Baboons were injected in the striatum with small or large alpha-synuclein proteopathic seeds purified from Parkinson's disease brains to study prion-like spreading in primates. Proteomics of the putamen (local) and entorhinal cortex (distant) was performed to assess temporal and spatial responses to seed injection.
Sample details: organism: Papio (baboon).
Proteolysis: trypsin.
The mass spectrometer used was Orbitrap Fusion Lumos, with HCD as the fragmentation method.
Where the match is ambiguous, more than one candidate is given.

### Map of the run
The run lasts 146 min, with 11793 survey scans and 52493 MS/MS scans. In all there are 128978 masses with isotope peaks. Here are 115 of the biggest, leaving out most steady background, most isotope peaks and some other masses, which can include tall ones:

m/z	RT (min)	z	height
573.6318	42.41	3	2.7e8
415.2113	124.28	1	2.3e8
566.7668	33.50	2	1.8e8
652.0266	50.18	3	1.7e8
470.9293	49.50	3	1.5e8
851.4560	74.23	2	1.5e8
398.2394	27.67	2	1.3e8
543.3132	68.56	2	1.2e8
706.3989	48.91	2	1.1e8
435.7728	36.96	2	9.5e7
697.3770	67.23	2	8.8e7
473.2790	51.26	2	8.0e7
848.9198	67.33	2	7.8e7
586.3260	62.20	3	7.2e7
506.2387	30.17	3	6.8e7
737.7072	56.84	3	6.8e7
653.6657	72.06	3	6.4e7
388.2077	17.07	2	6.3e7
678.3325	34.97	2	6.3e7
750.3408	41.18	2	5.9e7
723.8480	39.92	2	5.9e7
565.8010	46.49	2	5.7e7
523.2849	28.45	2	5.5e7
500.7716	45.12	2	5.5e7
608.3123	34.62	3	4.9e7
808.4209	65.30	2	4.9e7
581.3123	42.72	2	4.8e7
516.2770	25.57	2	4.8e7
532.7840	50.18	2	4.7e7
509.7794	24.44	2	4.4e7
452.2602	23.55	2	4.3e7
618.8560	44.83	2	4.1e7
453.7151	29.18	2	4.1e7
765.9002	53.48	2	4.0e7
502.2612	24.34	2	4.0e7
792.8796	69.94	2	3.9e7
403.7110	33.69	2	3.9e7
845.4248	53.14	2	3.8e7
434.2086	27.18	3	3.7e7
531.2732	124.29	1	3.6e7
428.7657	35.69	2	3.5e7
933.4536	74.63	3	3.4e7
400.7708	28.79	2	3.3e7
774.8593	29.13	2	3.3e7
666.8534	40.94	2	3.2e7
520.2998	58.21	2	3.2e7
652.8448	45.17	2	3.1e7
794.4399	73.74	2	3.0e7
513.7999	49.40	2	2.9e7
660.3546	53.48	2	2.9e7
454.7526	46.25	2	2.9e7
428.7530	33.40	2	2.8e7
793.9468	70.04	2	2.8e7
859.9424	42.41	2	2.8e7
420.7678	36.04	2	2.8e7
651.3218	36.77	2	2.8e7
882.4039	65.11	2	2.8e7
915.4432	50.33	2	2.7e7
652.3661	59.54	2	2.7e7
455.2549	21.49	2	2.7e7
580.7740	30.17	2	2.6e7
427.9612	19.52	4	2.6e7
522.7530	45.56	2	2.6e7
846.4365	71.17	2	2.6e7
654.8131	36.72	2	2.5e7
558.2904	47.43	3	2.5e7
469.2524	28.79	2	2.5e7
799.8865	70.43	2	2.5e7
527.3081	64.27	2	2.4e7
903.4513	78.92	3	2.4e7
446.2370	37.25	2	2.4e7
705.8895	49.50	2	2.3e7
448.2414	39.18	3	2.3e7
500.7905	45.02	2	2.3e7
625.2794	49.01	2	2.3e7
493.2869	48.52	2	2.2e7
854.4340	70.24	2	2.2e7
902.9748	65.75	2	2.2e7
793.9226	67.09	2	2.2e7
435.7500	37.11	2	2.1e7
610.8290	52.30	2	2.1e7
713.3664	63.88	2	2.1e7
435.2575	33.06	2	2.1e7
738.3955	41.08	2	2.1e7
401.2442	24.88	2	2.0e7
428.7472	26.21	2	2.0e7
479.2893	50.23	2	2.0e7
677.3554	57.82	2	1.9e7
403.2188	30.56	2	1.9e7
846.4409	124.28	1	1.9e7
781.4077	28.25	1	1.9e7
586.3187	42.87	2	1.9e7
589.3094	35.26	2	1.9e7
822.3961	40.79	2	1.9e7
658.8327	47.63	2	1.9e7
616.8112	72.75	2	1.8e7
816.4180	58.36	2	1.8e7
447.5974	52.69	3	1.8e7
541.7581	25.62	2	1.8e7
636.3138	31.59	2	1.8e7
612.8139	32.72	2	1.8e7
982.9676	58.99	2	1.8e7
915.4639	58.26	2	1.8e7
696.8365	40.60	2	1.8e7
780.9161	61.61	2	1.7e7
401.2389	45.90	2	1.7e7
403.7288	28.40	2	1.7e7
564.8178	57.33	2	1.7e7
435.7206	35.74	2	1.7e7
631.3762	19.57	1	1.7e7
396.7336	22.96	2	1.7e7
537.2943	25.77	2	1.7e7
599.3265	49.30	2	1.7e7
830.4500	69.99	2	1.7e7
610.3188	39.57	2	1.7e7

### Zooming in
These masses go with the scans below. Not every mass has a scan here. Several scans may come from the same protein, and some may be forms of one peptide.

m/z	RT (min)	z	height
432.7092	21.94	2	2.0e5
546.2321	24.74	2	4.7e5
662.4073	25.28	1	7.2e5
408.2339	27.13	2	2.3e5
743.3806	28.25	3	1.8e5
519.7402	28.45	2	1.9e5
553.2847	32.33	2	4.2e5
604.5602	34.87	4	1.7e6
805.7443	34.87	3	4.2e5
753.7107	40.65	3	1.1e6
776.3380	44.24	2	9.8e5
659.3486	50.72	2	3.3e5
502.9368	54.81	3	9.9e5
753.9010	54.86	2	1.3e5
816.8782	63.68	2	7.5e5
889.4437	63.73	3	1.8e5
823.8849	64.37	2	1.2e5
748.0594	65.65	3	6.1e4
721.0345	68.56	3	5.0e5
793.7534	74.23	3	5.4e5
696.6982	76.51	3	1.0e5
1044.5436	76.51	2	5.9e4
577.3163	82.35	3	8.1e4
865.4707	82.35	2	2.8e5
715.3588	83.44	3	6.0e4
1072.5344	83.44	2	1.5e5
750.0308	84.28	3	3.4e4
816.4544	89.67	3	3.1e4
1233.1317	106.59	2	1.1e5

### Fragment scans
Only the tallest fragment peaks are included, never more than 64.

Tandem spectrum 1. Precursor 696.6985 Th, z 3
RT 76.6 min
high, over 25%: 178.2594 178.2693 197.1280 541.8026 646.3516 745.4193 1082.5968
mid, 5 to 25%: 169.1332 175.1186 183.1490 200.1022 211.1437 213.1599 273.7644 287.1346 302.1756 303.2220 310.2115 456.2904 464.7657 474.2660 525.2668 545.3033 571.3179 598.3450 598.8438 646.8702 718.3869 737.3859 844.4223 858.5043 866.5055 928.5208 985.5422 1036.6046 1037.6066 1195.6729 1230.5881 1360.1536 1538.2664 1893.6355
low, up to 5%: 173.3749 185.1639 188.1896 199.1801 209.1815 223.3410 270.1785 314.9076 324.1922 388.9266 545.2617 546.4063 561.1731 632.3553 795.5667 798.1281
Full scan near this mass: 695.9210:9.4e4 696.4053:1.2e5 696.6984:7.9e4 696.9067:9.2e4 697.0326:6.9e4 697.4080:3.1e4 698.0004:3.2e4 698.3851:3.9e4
Leading candidate: GAASSALELTEAELVTAEAVR
Estimated confidence: strong
Protein: 10-formyltetrahydrofolate dehydrogenase (ALDH1L1, A0A096N9E1, Papio anubis)
Matched peaks:
  175.1186 y1
  200.1022 b3
  287.1346 b4
  474.2660 y4
  545.3033 y5
  646.3516 y6
  745.4193 y7
  858.5043 y8
  1230.5881 b13
Looks chimeric with: VPLPGPLFDALPR (2+), giving b2 197.1280, b3 310.2115, y4 456.2904, y5 571.3179, y6 718.3869, y8 928.5208, y9 985.5422, y10 1082.5968

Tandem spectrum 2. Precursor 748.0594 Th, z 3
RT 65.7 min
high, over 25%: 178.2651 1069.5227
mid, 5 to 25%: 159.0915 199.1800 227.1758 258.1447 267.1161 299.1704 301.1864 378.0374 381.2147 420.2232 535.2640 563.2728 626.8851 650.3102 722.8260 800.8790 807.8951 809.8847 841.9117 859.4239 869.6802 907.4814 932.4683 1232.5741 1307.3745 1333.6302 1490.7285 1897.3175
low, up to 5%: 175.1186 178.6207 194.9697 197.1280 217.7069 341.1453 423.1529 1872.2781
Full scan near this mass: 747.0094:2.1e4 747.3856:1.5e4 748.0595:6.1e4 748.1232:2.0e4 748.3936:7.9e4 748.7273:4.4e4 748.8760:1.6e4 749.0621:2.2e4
Leading candidate: ILQGLVEGVTYPAC(pam)HGIWSK
Estimated confidence: very weak
Protein: Vesicular glutamate transporter 1 (SLC17A7, A0A0A0MUK5, Papio anubis), if the peptide is right
Matched peaks:
  159.0915 W immonium
  199.1800 a2
  227.1758 b2
  258.1447 internal GVT
  299.1704 internal LQG
  420.2232 y3
  535.2640 y9²⁺
  650.3102 internal PAC(pam)HGI
  800.8790 y14-H2O²⁺
  809.8847 y14²⁺
  859.4239 y15²⁺
  1069.5227 y9
  1232.5741 y10
  1333.6302 y11

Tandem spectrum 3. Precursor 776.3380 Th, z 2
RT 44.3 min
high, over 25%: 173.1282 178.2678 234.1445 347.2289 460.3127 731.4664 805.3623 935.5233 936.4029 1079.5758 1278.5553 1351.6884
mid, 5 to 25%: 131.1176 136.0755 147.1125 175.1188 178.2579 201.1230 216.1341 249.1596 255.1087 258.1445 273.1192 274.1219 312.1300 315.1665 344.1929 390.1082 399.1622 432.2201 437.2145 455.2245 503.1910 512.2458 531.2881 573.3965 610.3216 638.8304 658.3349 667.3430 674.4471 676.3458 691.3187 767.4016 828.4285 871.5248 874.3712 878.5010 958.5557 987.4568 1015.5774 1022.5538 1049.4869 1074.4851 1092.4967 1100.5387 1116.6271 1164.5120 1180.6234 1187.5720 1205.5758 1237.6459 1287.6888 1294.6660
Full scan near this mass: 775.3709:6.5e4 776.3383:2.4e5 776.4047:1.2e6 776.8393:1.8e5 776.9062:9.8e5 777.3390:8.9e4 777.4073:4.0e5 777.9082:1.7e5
Leading candidate: LC(cam)NDLMNC(cam)VQER
Estimated confidence: very strong
Protein: Protein kinase C and casein kinase substrate in neurons protein 1 (PACSIN1, A0A096NHL6, Papio anubis)
Matched peaks:
  175.1188 y1
  274.1219 b2
  432.2201 y3
  503.1910 b4
  531.2881 y4
  691.3187 y5
  805.3623 y6
  936.4029 y7
  1049.4869 y8
  1164.5120 y9
  1278.5553 y10

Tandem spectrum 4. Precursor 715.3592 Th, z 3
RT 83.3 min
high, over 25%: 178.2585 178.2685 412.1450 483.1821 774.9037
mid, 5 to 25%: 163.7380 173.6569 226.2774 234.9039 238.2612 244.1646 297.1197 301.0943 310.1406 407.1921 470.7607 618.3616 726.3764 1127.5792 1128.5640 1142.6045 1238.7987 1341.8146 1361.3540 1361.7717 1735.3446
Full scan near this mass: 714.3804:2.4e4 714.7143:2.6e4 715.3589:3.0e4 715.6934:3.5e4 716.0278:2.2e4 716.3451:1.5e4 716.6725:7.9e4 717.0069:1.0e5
Leading candidate: (pyro)-QGQDAIPPPDPGEQIFNLPK
Estimated confidence: strong
Protein: Microtubule-associated protein RP/EB family member 2 (MAPRE2, A0A8I5N022, Papio anubis)
Matched peaks:
  244.1646 y2
  297.1197 b3
  310.1406 internal PPD
  407.1921 internal PPPD
  412.1450 b4
  483.1821 b5
  618.3616 y5
  726.3764 y13²⁺
  774.9037 y14²⁺

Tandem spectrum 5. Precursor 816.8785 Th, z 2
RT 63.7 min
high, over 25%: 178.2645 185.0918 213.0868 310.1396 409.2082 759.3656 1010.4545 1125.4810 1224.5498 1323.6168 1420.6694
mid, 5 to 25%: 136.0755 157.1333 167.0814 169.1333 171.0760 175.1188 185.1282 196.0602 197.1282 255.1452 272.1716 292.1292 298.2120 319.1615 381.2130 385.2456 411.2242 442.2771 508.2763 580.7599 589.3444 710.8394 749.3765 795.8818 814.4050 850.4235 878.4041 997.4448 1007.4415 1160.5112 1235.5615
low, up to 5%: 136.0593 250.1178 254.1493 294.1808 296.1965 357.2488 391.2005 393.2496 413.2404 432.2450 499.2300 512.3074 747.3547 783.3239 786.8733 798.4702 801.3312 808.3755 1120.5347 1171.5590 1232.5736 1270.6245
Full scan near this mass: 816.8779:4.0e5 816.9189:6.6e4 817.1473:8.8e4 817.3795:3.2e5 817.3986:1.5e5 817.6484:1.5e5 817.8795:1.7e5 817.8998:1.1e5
Leading candidate: DPPVVDC(cam)TC(cam)FGLPR
Estimated confidence: very strong
Protein: Vesicular glutamate transporter 1 (SLC17A7, A0A0A0MUK5, Papio anubis)
Matched peaks:
  169.1333 internal PV-CO
  175.1188 y1
  185.0918 a2
  197.1282 internal PV
  213.0868 b2
  255.1452 y2-NH3
  272.1716 y2
  292.1292 b3-H2O
  294.1808 internal PPV
  296.1965 internal PVV
  310.1396 b3
  381.2130 a4
  391.2005 b4-H2O
  393.2496 internal PPVV
  409.2082 b4
  411.2242 internal PVVD
  442.2771 y4
  508.2763 b5
  589.3444 y5
  710.8394 y12²⁺
  749.3765 y6
  759.3656 y13²⁺
  850.4235 y7
  1010.4545 y8
  1125.4810 y9
  1224.5498 y10
  1323.6168 y11
  1420.6694 y12
Looks chimeric with: AILVDLEPGTM(ox)DSVR (2+), giving b2 185.1282, b3 298.2120, b5 512.3074, y8 878.4041, y9 1007.4415, y10 1120.5347, y11 1235.5615

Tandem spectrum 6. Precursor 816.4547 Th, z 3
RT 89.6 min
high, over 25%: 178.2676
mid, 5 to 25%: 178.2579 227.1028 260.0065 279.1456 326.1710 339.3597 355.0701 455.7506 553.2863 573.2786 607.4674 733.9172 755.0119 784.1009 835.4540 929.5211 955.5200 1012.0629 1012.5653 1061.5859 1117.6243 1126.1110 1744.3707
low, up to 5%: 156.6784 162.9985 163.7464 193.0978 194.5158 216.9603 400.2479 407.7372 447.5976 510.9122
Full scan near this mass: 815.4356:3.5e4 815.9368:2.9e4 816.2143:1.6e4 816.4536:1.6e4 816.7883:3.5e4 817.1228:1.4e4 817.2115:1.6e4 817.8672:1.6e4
Leading candidate: VPEVLQLSDALRDDILPELGVR
Estimated confidence: weak
Protein: Cysteine--tRNA ligase, cytoplasmic (CARS1, A0A096MQQ8, Papio anubis), if the peptide is right
Matched peaks:
  326.1710 b3
  733.9172 y13²⁺
  955.5200 y17²⁺
  1012.0629 y18²⁺
  1012.5653 y18²⁺ 13C
  1061.5859 y19²⁺
  1126.1110 y20²⁺

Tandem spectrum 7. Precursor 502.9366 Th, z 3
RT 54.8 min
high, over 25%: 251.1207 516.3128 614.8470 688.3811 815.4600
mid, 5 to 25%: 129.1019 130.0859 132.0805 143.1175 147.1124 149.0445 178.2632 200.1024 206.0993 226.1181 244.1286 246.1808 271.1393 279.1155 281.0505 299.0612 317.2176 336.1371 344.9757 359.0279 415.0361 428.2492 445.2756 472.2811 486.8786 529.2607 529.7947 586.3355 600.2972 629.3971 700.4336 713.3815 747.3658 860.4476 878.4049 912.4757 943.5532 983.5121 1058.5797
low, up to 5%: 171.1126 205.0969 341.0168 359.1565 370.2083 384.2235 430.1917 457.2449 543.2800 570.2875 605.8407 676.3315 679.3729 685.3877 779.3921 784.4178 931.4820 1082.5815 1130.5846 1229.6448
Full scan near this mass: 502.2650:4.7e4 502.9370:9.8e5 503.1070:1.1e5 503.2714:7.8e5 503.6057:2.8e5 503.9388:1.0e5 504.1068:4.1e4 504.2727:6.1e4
Leading candidate: MFGIDKDAIAQAVK
Estimated confidence: very strong
Protein: Transketolase (TKT, A0A2I3MAI1, Papio anubis)
Matched peaks:
  129.1019 y1-H2O
  130.0859 y1-NH3
  143.1175 internal GI-CO
  147.1124 y1
  171.1126 internal GI
  200.1024 internal AQ
  205.0969 internal FG
  244.1286 internal DK
  246.1808 y2
  251.1207 a2
  271.1393 internal AQA
  279.1155 b2
  317.2176 y3
  336.1371 b3
  359.1565 internal DKD
  370.2083 internal AQAV
  384.2235 internal AIAQ
  428.2492 y4-NH3
  430.1917 internal DKDA
  445.2756 y4
  472.2811 y9²⁺
  516.3128 y5
  529.7947 y10²⁺
  586.3355 y11²⁺
  605.8407 y12-H2O²⁺
  614.8470 y12²⁺
  629.3971 y6
  679.3729 y13-H2O²⁺
  688.3811 y13²⁺
  700.4336 y7
  815.4600 y8
  878.4049 b8
  943.5532 y9
  1058.5797 y10

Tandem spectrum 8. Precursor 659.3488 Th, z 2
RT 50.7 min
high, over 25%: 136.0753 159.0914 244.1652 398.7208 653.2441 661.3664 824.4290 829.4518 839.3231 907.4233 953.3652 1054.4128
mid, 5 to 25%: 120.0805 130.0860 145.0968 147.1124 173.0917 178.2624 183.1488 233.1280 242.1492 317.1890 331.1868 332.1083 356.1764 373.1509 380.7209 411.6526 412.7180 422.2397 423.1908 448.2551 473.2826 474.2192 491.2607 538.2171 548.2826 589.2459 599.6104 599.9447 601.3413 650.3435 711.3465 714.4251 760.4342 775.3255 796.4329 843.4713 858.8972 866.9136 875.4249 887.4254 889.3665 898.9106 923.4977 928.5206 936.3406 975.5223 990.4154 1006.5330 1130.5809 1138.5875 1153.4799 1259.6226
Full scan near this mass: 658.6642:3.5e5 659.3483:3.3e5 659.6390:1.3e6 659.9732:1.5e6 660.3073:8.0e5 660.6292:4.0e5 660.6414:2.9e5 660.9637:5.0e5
Leading candidate: QNFVDLQGQLR
Estimated confidence: strong
Protein: Carnitine O-acetyltransferase (CRAT, A0A096P0H9, Papio anubis)
Matched peaks:
  120.0805 F immonium
  373.1509 b3-NH3
  473.2826 y4
  601.3413 y5
  650.3435 p-H2O²⁺
  714.4251 y6
  829.4518 y7
  928.5206 y8

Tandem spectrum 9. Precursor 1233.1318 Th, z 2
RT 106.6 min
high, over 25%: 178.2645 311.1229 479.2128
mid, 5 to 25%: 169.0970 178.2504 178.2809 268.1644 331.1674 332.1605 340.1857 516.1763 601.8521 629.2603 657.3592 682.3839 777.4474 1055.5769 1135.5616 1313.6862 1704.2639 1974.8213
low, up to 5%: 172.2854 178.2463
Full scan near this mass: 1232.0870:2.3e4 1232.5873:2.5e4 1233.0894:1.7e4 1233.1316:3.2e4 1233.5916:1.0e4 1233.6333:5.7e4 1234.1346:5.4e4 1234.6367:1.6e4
Leading candidate: ATLVLNSLQDFQPELFGLPAYE
Estimated confidence: weak
Protein: Pseudouridine-5'-phosphatase (PUDP, A0A2I3MTZ8, Papio anubis), if the peptide is right
Matched peaks:
  268.1644 b3-H2O
  311.1229 y2
  332.1605 internal PAY
  340.1857 internal PEL
  479.2128 y4
  657.3592 internal PELFGL
  682.3839 b7-NH3
  1055.5769 b10
  1135.5616 y10
  1313.6862 b12-NH3

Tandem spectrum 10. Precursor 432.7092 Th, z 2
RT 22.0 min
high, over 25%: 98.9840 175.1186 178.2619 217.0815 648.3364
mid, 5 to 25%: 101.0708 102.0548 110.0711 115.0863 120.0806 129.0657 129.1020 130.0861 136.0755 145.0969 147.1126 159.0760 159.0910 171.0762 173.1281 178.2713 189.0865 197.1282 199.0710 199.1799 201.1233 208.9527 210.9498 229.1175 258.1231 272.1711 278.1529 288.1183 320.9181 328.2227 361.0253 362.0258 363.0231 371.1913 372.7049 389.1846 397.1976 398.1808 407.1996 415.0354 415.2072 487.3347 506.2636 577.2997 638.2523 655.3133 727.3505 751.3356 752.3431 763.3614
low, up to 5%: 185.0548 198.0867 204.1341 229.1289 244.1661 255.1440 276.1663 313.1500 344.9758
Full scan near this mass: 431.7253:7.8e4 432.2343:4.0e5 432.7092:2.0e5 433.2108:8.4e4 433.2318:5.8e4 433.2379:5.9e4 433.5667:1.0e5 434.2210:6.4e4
Leading candidate: TDAAVEMK
Estimated confidence: very strong
Protein: Drebrin (DBN1, A0A096N9V5, Papio anubis)
Matched peaks:
  102.0548 E immonium
  129.1020 y1-H2O
  130.0861 y1-NH3
  147.1126 y1
  189.0865 a2
  199.0710 b2-H2O
  217.0815 b2
  278.1529 y2
  288.1183 b3
  371.1913 internal AAVE
  389.1846 y3-H2O
  407.1996 y3
  506.2636 y4
  577.2997 y5
  648.3364 y6
  763.3614 y7

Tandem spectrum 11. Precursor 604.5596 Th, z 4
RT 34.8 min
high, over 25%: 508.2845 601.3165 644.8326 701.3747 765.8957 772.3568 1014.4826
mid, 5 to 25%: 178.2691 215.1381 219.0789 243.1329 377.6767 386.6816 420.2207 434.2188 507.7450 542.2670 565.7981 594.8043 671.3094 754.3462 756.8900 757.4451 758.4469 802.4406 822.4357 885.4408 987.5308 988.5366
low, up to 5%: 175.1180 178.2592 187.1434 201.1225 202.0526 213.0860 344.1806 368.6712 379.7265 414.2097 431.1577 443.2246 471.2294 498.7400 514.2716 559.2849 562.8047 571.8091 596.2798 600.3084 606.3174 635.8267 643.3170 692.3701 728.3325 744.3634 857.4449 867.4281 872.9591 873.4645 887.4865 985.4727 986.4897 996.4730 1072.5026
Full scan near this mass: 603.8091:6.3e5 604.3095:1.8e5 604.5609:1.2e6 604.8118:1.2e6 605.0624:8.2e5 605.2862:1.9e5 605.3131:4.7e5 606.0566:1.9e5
Leading candidate: RQEGAETLELSADGRPVTTQTR
Estimated confidence: very strong
Protein: Vesicular glutamate transporter 1 (SLC17A7, A0A0A0MUK5, Papio anubis)
Matched peaks:
  175.1180 y1
  187.1434 internal TL-CO
  201.1225 internal LS
  215.1381 internal TL
  243.1329 internal LE
  344.1806 internal ETL
  377.6767 b7-H2O²⁺
  386.6816 b7²⁺
  414.2097 b3
  434.2188 b8-H2O²⁺
  443.2246 b8²⁺
  471.2294 b4
  498.7400 b9-H2O²⁺
  507.7450 b9²⁺
  508.2845 y9²⁺
  514.2716 a5
  542.2670 b5
  565.7981 y10²⁺
  600.3084 p-NH3⁴⁺
  601.3165 y11²⁺
  606.3174 y5
  635.8267 y12-H2O²⁺
  643.3170 b12²⁺
  644.8326 y12²⁺
  671.3094 b6
  692.3701 y13-H2O²⁺
  701.3747 y13²⁺
  744.3634 a7
  754.3462 b7-H2O
  756.8900 y14-H2O²⁺
  765.8957 y14²⁺
  772.3568 b7
  802.4406 y7
  822.4357 y15²⁺
  857.4449 a8
  867.4281 b8-H2O
  872.9591 y16²⁺
  873.4645 y16²⁺ 13C
  885.4408 b8
  986.4897 a9
  996.4730 b9-H2O
  1014.4826 b9

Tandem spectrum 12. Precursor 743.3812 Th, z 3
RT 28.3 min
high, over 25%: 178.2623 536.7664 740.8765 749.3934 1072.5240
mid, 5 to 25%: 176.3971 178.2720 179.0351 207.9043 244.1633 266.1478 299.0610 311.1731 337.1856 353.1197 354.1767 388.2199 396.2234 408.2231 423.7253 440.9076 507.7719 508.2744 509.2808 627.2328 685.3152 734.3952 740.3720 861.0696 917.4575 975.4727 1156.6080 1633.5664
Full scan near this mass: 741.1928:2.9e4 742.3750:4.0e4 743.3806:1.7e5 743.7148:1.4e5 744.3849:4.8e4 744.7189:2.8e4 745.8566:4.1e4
Leading candidate: APVQPQQPPAAAPGGTDEKPSGK
Estimated confidence: weak
Protein: 26S proteasome non-ATPase regulatory subunit 2 (PSMD2, A0A2I3MC55, Papio anubis), if the peptide is right
Matched peaks:
  266.1478 internal PPA
  311.1731 internal PAAA
  337.1856 internal PPAA
  354.1767 internal QPQ
  388.2199 y4
  396.2234 b4
  408.2231 internal PPAAA
  536.7664 y11²⁺
  740.3720 y16²⁺
  749.3934 b7
  975.4727 y10
  1072.5240 y11
  1156.6080 b12

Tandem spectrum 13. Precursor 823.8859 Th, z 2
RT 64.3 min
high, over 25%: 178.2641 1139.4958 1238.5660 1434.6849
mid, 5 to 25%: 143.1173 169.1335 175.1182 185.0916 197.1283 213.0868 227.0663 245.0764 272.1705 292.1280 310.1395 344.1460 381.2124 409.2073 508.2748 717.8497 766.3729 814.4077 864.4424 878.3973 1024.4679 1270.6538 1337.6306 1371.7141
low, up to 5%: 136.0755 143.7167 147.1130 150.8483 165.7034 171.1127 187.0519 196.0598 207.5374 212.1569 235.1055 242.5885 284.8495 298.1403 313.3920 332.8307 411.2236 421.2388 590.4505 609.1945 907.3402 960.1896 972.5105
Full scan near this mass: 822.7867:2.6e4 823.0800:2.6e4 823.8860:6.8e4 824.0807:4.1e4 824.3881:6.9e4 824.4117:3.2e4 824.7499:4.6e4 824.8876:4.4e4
Against scan 5, this peptide measures about 14.01 Da heavier. Shared peaks include scan 5's b2, b3, b4, b5, y1 and y2. Moved by the same mass: scan 5's y7 to 864.4424, y8 to 1024.4679, y9 to 1139.4958, y10 to 1238.5660, y11 to 1337.6306.
Leading candidate: DPPVVDC(cam)TC(pam)FGLPR
Estimated confidence: moderate
Protein: Vesicular glutamate transporter 1 (SLC17A7, A0A0A0MUK5, Papio anubis), if the peptide is right
Matched peaks:
  143.1173 internal GL-CO
  169.1335 internal PV-CO
  171.1127 internal GL
  175.1182 y1
  185.0916 a2
  197.1283 internal PV
  213.0868 b2
  272.1705 y2
  292.1280 b3-H2O
  310.1395 b3
  381.2124 a4
  409.2073 b4
  411.2236 internal PVVD
  508.2748 b5
  717.8497 y12²⁺
  766.3729 y13²⁺
  864.4424 y7
  1024.4679 y8
  1139.4958 y9
  1238.5660 y10
  1337.6306 y11
  1434.6849 y12

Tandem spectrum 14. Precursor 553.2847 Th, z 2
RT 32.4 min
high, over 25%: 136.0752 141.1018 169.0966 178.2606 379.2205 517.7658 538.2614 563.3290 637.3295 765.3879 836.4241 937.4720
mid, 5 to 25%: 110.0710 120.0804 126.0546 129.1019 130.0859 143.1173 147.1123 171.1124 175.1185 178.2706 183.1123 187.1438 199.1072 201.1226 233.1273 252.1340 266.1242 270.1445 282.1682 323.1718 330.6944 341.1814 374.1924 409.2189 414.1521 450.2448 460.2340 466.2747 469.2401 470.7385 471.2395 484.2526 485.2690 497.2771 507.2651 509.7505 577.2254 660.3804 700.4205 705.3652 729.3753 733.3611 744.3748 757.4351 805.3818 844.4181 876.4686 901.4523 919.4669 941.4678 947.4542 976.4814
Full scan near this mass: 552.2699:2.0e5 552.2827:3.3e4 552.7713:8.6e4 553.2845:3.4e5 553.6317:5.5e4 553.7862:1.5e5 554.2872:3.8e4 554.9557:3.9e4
Leading candidate: APTAQVESFR
Estimated confidence: very strong
Protein: Tenascin (TNC, A0A096P0R9, Papio anubis)
Matched peaks:
  120.0804 F immonium
  141.1018 a2
  169.0966 b2
  171.1124 internal PT-CO
  175.1185 y1
  199.1072 internal PT
  252.1340 b3-H2O
  270.1445 b3
  323.1718 b4-H2O
  341.1814 b4
  374.1924 y6-H2O²⁺
  409.2189 y3
  460.2340 y8-H2O²⁺
  469.2401 b5
  517.7658 y9²⁺
  538.2614 y4
  637.3295 y5
  765.3879 y6
  836.4241 y7
  919.4669 y8-H2O
  937.4720 y8

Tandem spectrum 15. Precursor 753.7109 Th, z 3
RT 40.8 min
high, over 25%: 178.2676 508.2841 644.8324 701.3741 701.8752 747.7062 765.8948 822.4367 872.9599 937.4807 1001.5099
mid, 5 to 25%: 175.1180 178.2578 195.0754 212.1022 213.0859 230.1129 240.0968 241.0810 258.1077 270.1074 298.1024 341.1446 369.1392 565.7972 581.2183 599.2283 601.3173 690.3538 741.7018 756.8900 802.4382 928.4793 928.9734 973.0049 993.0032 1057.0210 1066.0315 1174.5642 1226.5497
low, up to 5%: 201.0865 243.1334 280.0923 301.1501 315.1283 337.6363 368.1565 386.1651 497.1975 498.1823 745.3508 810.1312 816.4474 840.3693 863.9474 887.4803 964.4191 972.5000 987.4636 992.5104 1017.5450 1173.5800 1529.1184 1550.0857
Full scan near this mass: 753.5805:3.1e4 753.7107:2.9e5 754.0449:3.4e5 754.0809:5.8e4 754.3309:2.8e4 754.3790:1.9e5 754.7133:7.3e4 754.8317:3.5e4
Compared with scan 11, the neutral mass is about 156.10 Da lighter. Shared peaks include scan 11's y9²⁺, y10²⁺, y11²⁺, y12²⁺, y13²⁺, y14²⁺, y15²⁺ and y16²⁺. Shifted by that mass: scan 11's b3 to 258.1077 (b2 here), b4 to 315.1283 (b3 here), b5 to 386.1651 (b4 here).
Leading candidate: QEGAETLELSADGRPVTTQTR
Estimated confidence: very strong
Protein: Vesicular glutamate transporter 1 (SLC17A7, A0A0A0MUK5, Papio anubis)
Matched peaks:
  175.1180 y1
  201.0865 internal AE
  230.1129 a2
  240.0968 b2-H2O
  241.0810 b2-NH3
  243.1334 internal LE
  258.1077 b2
  298.1024 b3-NH3
  315.1283 b3
  368.1565 b4-H2O
  369.1392 b4-NH3
  386.1651 b4
  497.1975 b5-H2O
  498.1823 b5-NH3
  508.2841 y9²⁺
  565.7972 y10²⁺
  599.2283 b6-NH3
  601.3173 y11²⁺
  644.8324 y12²⁺
  701.3741 y13²⁺
  701.8752 y13²⁺ 13C
  747.7062 p-H2O³⁺
  756.8900 y14-H2O²⁺
  765.8948 y14²⁺
  802.4382 y7
  822.4367 y15²⁺
  840.3693 b8-H2O
  863.9474 y16-H2O²⁺
  872.9599 y16²⁺
  928.4793 y17-H2O²⁺
  928.9734 y17-NH3²⁺
  937.4807 y17²⁺
  973.0049 y18²⁺
  992.5104 y19-H2O²⁺
  993.0032 y19-NH3²⁺
  1001.5099 y19²⁺
  1057.0210 y20-H2O²⁺
  1066.0315 y20²⁺
  1226.5497 b12-H2O

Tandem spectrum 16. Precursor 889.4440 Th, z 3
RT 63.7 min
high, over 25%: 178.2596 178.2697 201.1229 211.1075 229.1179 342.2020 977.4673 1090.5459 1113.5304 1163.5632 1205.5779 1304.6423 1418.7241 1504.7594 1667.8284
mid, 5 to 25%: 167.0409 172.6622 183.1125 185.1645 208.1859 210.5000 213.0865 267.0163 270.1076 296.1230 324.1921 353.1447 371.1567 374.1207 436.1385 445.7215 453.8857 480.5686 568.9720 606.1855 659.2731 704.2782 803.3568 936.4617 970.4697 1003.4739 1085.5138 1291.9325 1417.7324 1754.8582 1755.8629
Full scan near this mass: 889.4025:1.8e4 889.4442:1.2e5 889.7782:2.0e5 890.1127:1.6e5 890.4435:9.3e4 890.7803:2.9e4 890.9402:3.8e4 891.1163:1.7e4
Leading candidate: EVIVGPDTTSYSLVDLSPSSHYTAK
Estimated confidence: very strong
Protein: Tenascin (TNC, A0A096P0R9, Papio anubis)
Matched peaks:
  201.1229 a2
  211.1075 b2-H2O
  213.0865 internal PD
  229.1179 b2
  270.1076 internal GPD
  324.1921 b3-H2O
  342.2020 b3
  371.1567 internal GPDT
  445.7215 y8²⁺
  970.4697 y18-NH3²⁺
  977.4673 y9
  1090.5459 y10
  1113.5304 y21²⁺
  1205.5779 y11
  1304.6423 y12
  1417.7324 y13
  1418.7241 y13 13C
  1504.7594 y14
  1667.8284 y15
  1754.8582 y16
  1755.8629 y16 13C

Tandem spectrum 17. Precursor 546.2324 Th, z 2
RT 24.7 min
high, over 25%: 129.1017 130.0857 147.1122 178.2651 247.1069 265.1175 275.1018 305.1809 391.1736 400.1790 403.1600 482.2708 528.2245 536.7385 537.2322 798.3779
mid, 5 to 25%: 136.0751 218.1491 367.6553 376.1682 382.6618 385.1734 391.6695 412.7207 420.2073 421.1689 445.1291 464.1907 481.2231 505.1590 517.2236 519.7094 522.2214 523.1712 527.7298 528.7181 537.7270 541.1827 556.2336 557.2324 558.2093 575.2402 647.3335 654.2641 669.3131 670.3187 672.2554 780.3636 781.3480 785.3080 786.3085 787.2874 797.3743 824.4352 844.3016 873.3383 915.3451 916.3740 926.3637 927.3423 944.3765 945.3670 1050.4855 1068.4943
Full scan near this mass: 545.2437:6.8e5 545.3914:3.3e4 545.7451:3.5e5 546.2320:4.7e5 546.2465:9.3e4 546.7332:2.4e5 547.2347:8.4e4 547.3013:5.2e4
Leading candidate: M(ox)C(cam)IHNDGTK
Estimated confidence: moderate
Other possibilities: M(ox)C(cam)HINDGTK (very weak)
The peaks leave doubt about the order of one residue pair.
Protein: Volume-regulated anion channel subunit LRRC8D (LRRC8C, A0A096NBC2, Papio anubis), if the peptide is right
Matched peaks, assuming the first:
  129.1017 y1-H2O
  130.0857 y1-NH3
  147.1122 y1
  305.1809 y3
  420.2073 y4
  517.2236 y5-NH3
  537.2322 p-H2O²⁺
  537.7270 p-NH3²⁺
  558.2093 b4
  672.2554 b5
  787.2874 b6
  844.3016 b7
  927.3423 b8-H2O
  945.3670 b8

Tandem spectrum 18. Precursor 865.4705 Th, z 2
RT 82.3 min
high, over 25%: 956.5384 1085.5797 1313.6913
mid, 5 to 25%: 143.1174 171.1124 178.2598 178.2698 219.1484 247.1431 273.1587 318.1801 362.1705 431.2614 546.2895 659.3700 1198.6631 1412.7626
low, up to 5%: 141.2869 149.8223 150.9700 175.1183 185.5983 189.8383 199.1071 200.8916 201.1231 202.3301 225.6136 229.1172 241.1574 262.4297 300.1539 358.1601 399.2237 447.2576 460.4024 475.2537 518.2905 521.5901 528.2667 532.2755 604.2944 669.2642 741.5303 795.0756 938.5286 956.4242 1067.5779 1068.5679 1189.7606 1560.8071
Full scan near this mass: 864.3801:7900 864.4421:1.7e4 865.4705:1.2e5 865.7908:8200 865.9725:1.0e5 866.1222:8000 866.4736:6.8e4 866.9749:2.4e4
Leading candidate: AVFVDLEPTVIDE(me)IR
Estimated confidence: strong
Protein: a variant or close relative of Tubulin alpha chain (A0A096P3B3, Papio anubis)
Matched peaks:
  143.1174 a2
  171.1124 b2
  175.1183 y1
  199.1071 internal PT
  201.1231 internal TV
  219.1484 internal VF-CO
  229.1172 internal DL
  247.1431 internal VF
  318.1801 b3
  358.1601 internal DLE
  362.1705 internal FVD
  431.2614 y3
  475.2537 internal FVDL
  532.2755 b5
  546.2895 y4
  659.3700 y5
  938.5286 y8-H2O
  956.5384 y8
  1067.5779 y9-H2O
  1085.5797 y9
  1198.6631 y10
  1313.6913 y11
  1412.7626 y12

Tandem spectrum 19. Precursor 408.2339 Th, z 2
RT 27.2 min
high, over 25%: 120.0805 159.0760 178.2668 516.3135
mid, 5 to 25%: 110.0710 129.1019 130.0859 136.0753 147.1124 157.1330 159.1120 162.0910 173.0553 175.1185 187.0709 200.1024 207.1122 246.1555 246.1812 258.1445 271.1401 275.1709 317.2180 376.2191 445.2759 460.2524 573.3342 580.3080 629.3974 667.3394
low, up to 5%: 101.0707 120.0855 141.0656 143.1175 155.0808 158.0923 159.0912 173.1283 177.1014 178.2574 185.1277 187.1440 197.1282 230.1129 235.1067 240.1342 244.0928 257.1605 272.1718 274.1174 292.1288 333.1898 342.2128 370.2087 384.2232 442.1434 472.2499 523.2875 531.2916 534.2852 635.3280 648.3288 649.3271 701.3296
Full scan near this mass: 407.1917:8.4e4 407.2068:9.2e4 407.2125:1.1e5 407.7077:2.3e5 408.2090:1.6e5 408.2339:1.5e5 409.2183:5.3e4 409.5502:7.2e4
Relative to scan 7, this peptide measures about 691.33 Da lighter. Recurring here: scan 7's y1, y2, y3, y4, y5 and y6. Moved by the same mass: that scan's b8 to 187.0709 (b2 here).
Leading candidate: DAIAQAVK
Estimated confidence: very strong
Protein: Transketolase (TKT, A0A2I3MAI1, Papio anubis)
Matched peaks:
  101.0707 Q immonium
  129.1019 y1-H2O
  130.0859 y1-NH3
  147.1124 y1
  159.0760 a2
  187.0709 b2
  246.1812 y2
  271.1401 internal AQA
  317.2180 y3
  370.2087 internal AQAV
  384.2232 internal AIAQ
  445.2759 y4
  516.3135 y5
  629.3974 y6
Looks chimeric with: FSGFTQK (2+), giving b2 235.1067, y2 275.1709, b3 292.1288, y3 376.2191, y4 523.2875, y5 580.3080, y6 667.3394

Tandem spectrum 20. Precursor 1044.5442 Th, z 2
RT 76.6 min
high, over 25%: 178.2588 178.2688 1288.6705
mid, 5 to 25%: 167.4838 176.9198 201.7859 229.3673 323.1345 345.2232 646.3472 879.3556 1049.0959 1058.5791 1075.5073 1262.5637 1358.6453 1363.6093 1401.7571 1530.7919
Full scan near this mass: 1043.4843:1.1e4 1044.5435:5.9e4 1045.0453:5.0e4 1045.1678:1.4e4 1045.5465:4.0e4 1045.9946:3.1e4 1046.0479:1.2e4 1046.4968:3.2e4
Leading candidate: GAASSALELTEAELVTAEAVR
Estimated confidence: strong
Protein: 10-formyltetrahydrofolate dehydrogenase (ALDH1L1, A0A096N9E1, Papio anubis)
Matched peaks:
  345.2232 y3
  646.3472 y6
  1058.5791 y10
  1288.6705 y12
  1401.7571 y13
  1530.7919 y14

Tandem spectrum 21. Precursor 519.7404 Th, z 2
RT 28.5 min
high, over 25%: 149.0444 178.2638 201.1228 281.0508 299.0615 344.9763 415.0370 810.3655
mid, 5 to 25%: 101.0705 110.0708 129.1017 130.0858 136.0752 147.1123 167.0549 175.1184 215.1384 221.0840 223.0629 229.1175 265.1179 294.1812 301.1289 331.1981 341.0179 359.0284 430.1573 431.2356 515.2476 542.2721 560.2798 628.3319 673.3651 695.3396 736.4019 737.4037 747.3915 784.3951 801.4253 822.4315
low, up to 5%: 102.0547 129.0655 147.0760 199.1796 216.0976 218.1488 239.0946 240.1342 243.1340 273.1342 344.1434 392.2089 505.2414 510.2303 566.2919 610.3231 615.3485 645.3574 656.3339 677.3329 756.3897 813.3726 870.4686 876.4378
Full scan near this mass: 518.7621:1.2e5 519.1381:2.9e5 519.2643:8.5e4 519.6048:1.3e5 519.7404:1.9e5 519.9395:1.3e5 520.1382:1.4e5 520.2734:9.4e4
Leading candidate: DIDENAYAK
Estimated confidence: moderate
Protein: 26S proteasome non-ATPase regulatory subunit 2 (PSMD2, A0A2I3MC55, Papio anubis), if the peptide is right
Matched peaks:
  102.0547 E immonium
  129.1017 y1-H2O
  130.0858 y1-NH3
  136.0752 Y immonium
  147.1123 y1
  201.1228 a2
  218.1488 y2
  229.1175 b2
  344.1434 b3
  430.1573 internal DENA
  566.2919 y5
  695.3396 y6
  810.3655 y7

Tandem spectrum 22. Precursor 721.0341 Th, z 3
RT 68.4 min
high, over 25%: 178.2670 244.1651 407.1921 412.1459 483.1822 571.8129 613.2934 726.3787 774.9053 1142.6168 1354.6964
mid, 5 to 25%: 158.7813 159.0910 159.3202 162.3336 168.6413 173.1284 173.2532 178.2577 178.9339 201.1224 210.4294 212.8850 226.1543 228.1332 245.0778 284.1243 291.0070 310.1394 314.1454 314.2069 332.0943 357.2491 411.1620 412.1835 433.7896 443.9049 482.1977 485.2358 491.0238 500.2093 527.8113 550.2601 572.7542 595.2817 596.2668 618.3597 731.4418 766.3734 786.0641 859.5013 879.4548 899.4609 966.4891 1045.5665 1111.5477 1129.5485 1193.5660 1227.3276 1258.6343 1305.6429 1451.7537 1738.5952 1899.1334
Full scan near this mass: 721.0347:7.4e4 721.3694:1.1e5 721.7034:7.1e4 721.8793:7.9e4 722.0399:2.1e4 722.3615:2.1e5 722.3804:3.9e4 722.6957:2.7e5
Against scan 4, the neutral mass is about 17.02 Da heavier. The peaks in common include scan 4's y2, y5, y13²⁺ and y14²⁺. Moved by the same mass: that scan's b3 to 314.1454, b5 to 500.2093.
Leading candidate: QGQDAIPPPDPGEQIFNLPK
Estimated confidence: very strong
Protein: Microtubule-associated protein RP/EB family member 2 (MAPRE2, A0A8I5N022, Papio anubis)
Matched peaks:
  226.1543 y2-H2O
  228.1332 internal NL
  244.1651 y2
  284.1243 internal PGE
  310.1394 internal PPD
  314.1454 b3
  357.2491 y3
  407.1921 internal PPPD
  411.1620 b4-H2O
  412.1459 b4-NH3
  412.1835 internal PGEQ
  482.1977 b5-H2O
  483.1822 b5-NH3
  500.2093 b5
  571.8129 y10²⁺
  595.2817 b6-H2O
  596.2668 b6-NH3
  613.2934 b6
  618.3597 y5
  726.3787 y13²⁺
  731.4418 y6
  774.9053 y14²⁺
  859.5013 y7
  1045.5665 y9
  1142.6168 y10
  1354.6964 y12
  1451.7537 y13

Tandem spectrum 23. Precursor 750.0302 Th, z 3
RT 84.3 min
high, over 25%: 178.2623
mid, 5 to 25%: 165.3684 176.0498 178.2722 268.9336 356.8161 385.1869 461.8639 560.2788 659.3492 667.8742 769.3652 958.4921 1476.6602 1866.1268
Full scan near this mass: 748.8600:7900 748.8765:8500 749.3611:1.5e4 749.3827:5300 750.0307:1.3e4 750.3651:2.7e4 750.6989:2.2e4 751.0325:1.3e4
Leading candidate: HDFLGQAFC(cam)TLGEIVGSPGSR
Estimated confidence: strong
Protein: Copine-5 (CPNE5, A0A096NHT0, Papio anubis)
Matched peaks:
  385.1869 b7²⁺
  560.2788 y6
  659.3492 y7
  769.3652 b7
  958.4921 y10
  1476.6602 b13

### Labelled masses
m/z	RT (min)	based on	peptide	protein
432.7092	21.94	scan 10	TDAAVEMK	DBN1
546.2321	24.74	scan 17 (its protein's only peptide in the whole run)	M(ox)C(cam)IHNDGTK (uncertain)	LRRC8C, if the peptide is right (rests on one peptide)
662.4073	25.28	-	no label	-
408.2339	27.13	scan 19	DAIAQAVK	TKT
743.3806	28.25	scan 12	APVQPQQPPAAAPGGTDEKPSGK (uncertain)	PSMD2, if the peptide is right
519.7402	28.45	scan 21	DIDENAYAK (uncertain)	PSMD2, if the peptide is right
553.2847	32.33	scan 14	APTAQVESFR	TNC
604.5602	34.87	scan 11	RQEGAETLELSADGRPVTTQTR	SLC17A7
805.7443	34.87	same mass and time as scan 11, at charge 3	RQEGAETLELSADGRPVTTQTR	SLC17A7
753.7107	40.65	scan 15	QEGAETLELSADGRPVTTQTR	SLC17A7
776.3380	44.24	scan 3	LC(cam)NDLMNC(cam)VQER	PACSIN1
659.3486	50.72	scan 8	QNFVDLQGQLR	CRAT
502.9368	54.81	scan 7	MFGIDKDAIAQAVK	TKT
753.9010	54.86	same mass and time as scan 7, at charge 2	MFGIDKDAIAQAVK	TKT
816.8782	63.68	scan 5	DPPVVDC(cam)TC(cam)FGLPR	SLC17A7
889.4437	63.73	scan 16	EVIVGPDTTSYSLVDLSPSSHYTAK	TNC
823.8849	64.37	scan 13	DPPVVDC(cam)TC(pam)FGLPR (uncertain)	SLC17A7, if the peptide is right
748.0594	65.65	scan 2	ILQGLVEGVTYPAC(pam)HGIWSK (only a guess)	SLC17A7, if the peptide is right
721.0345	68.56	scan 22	QGQDAIPPPDPGEQIFNLPK	MAPRE2
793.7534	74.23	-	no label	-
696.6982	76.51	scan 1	GAASSALELTEAELVTAEAVR	ALDH1L1
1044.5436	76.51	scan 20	GAASSALELTEAELVTAEAVR	ALDH1L1
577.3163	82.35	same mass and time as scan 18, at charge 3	AVFVDLEPTVIDE(me)IR	a variant or close relative of Tubulin alpha chain (A0A096P3B3)
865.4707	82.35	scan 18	AVFVDLEPTVIDE(me)IR	a variant or close relative of Tubulin alpha chain (A0A096P3B3)
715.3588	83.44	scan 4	(pyro)-QGQDAIPPPDPGEQIFNLPK	MAPRE2
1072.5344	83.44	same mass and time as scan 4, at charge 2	(pyro)-QGQDAIPPPDPGEQIFNLPK	MAPRE2
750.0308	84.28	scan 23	HDFLGQAFC(cam)TLGEIVGSPGSR	CPNE5
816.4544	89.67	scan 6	VPEVLQLSDALRDDILPELGVR (uncertain)	CARS1, if the peptide is right
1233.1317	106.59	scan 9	ATLVLNSLQDFQPELFGLPAYE (uncertain)	PUDP, if the peptide is right

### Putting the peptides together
- Scans 5, 11 and 15: 3 peptides of Vesicular glutamate transporter 1 (SLC17A7, A0A0A0MUK5, Papio anubis). These scans cover residues 26-61 of its 560 residues. Scans 2 and 13 may belong here too.
- Scans 7 and 19: 2 peptides of Transketolase (TKT, A0A2I3MAI1, Papio anubis). These scans cover residues 612-625 of its 631 residues.
- Scans 14 and 16: 2 peptides of Tenascin (TNC, A0A096P0R9, Papio anubis). These scans cover residues 1732-1741 and 1930-1954 of its 2201 residues.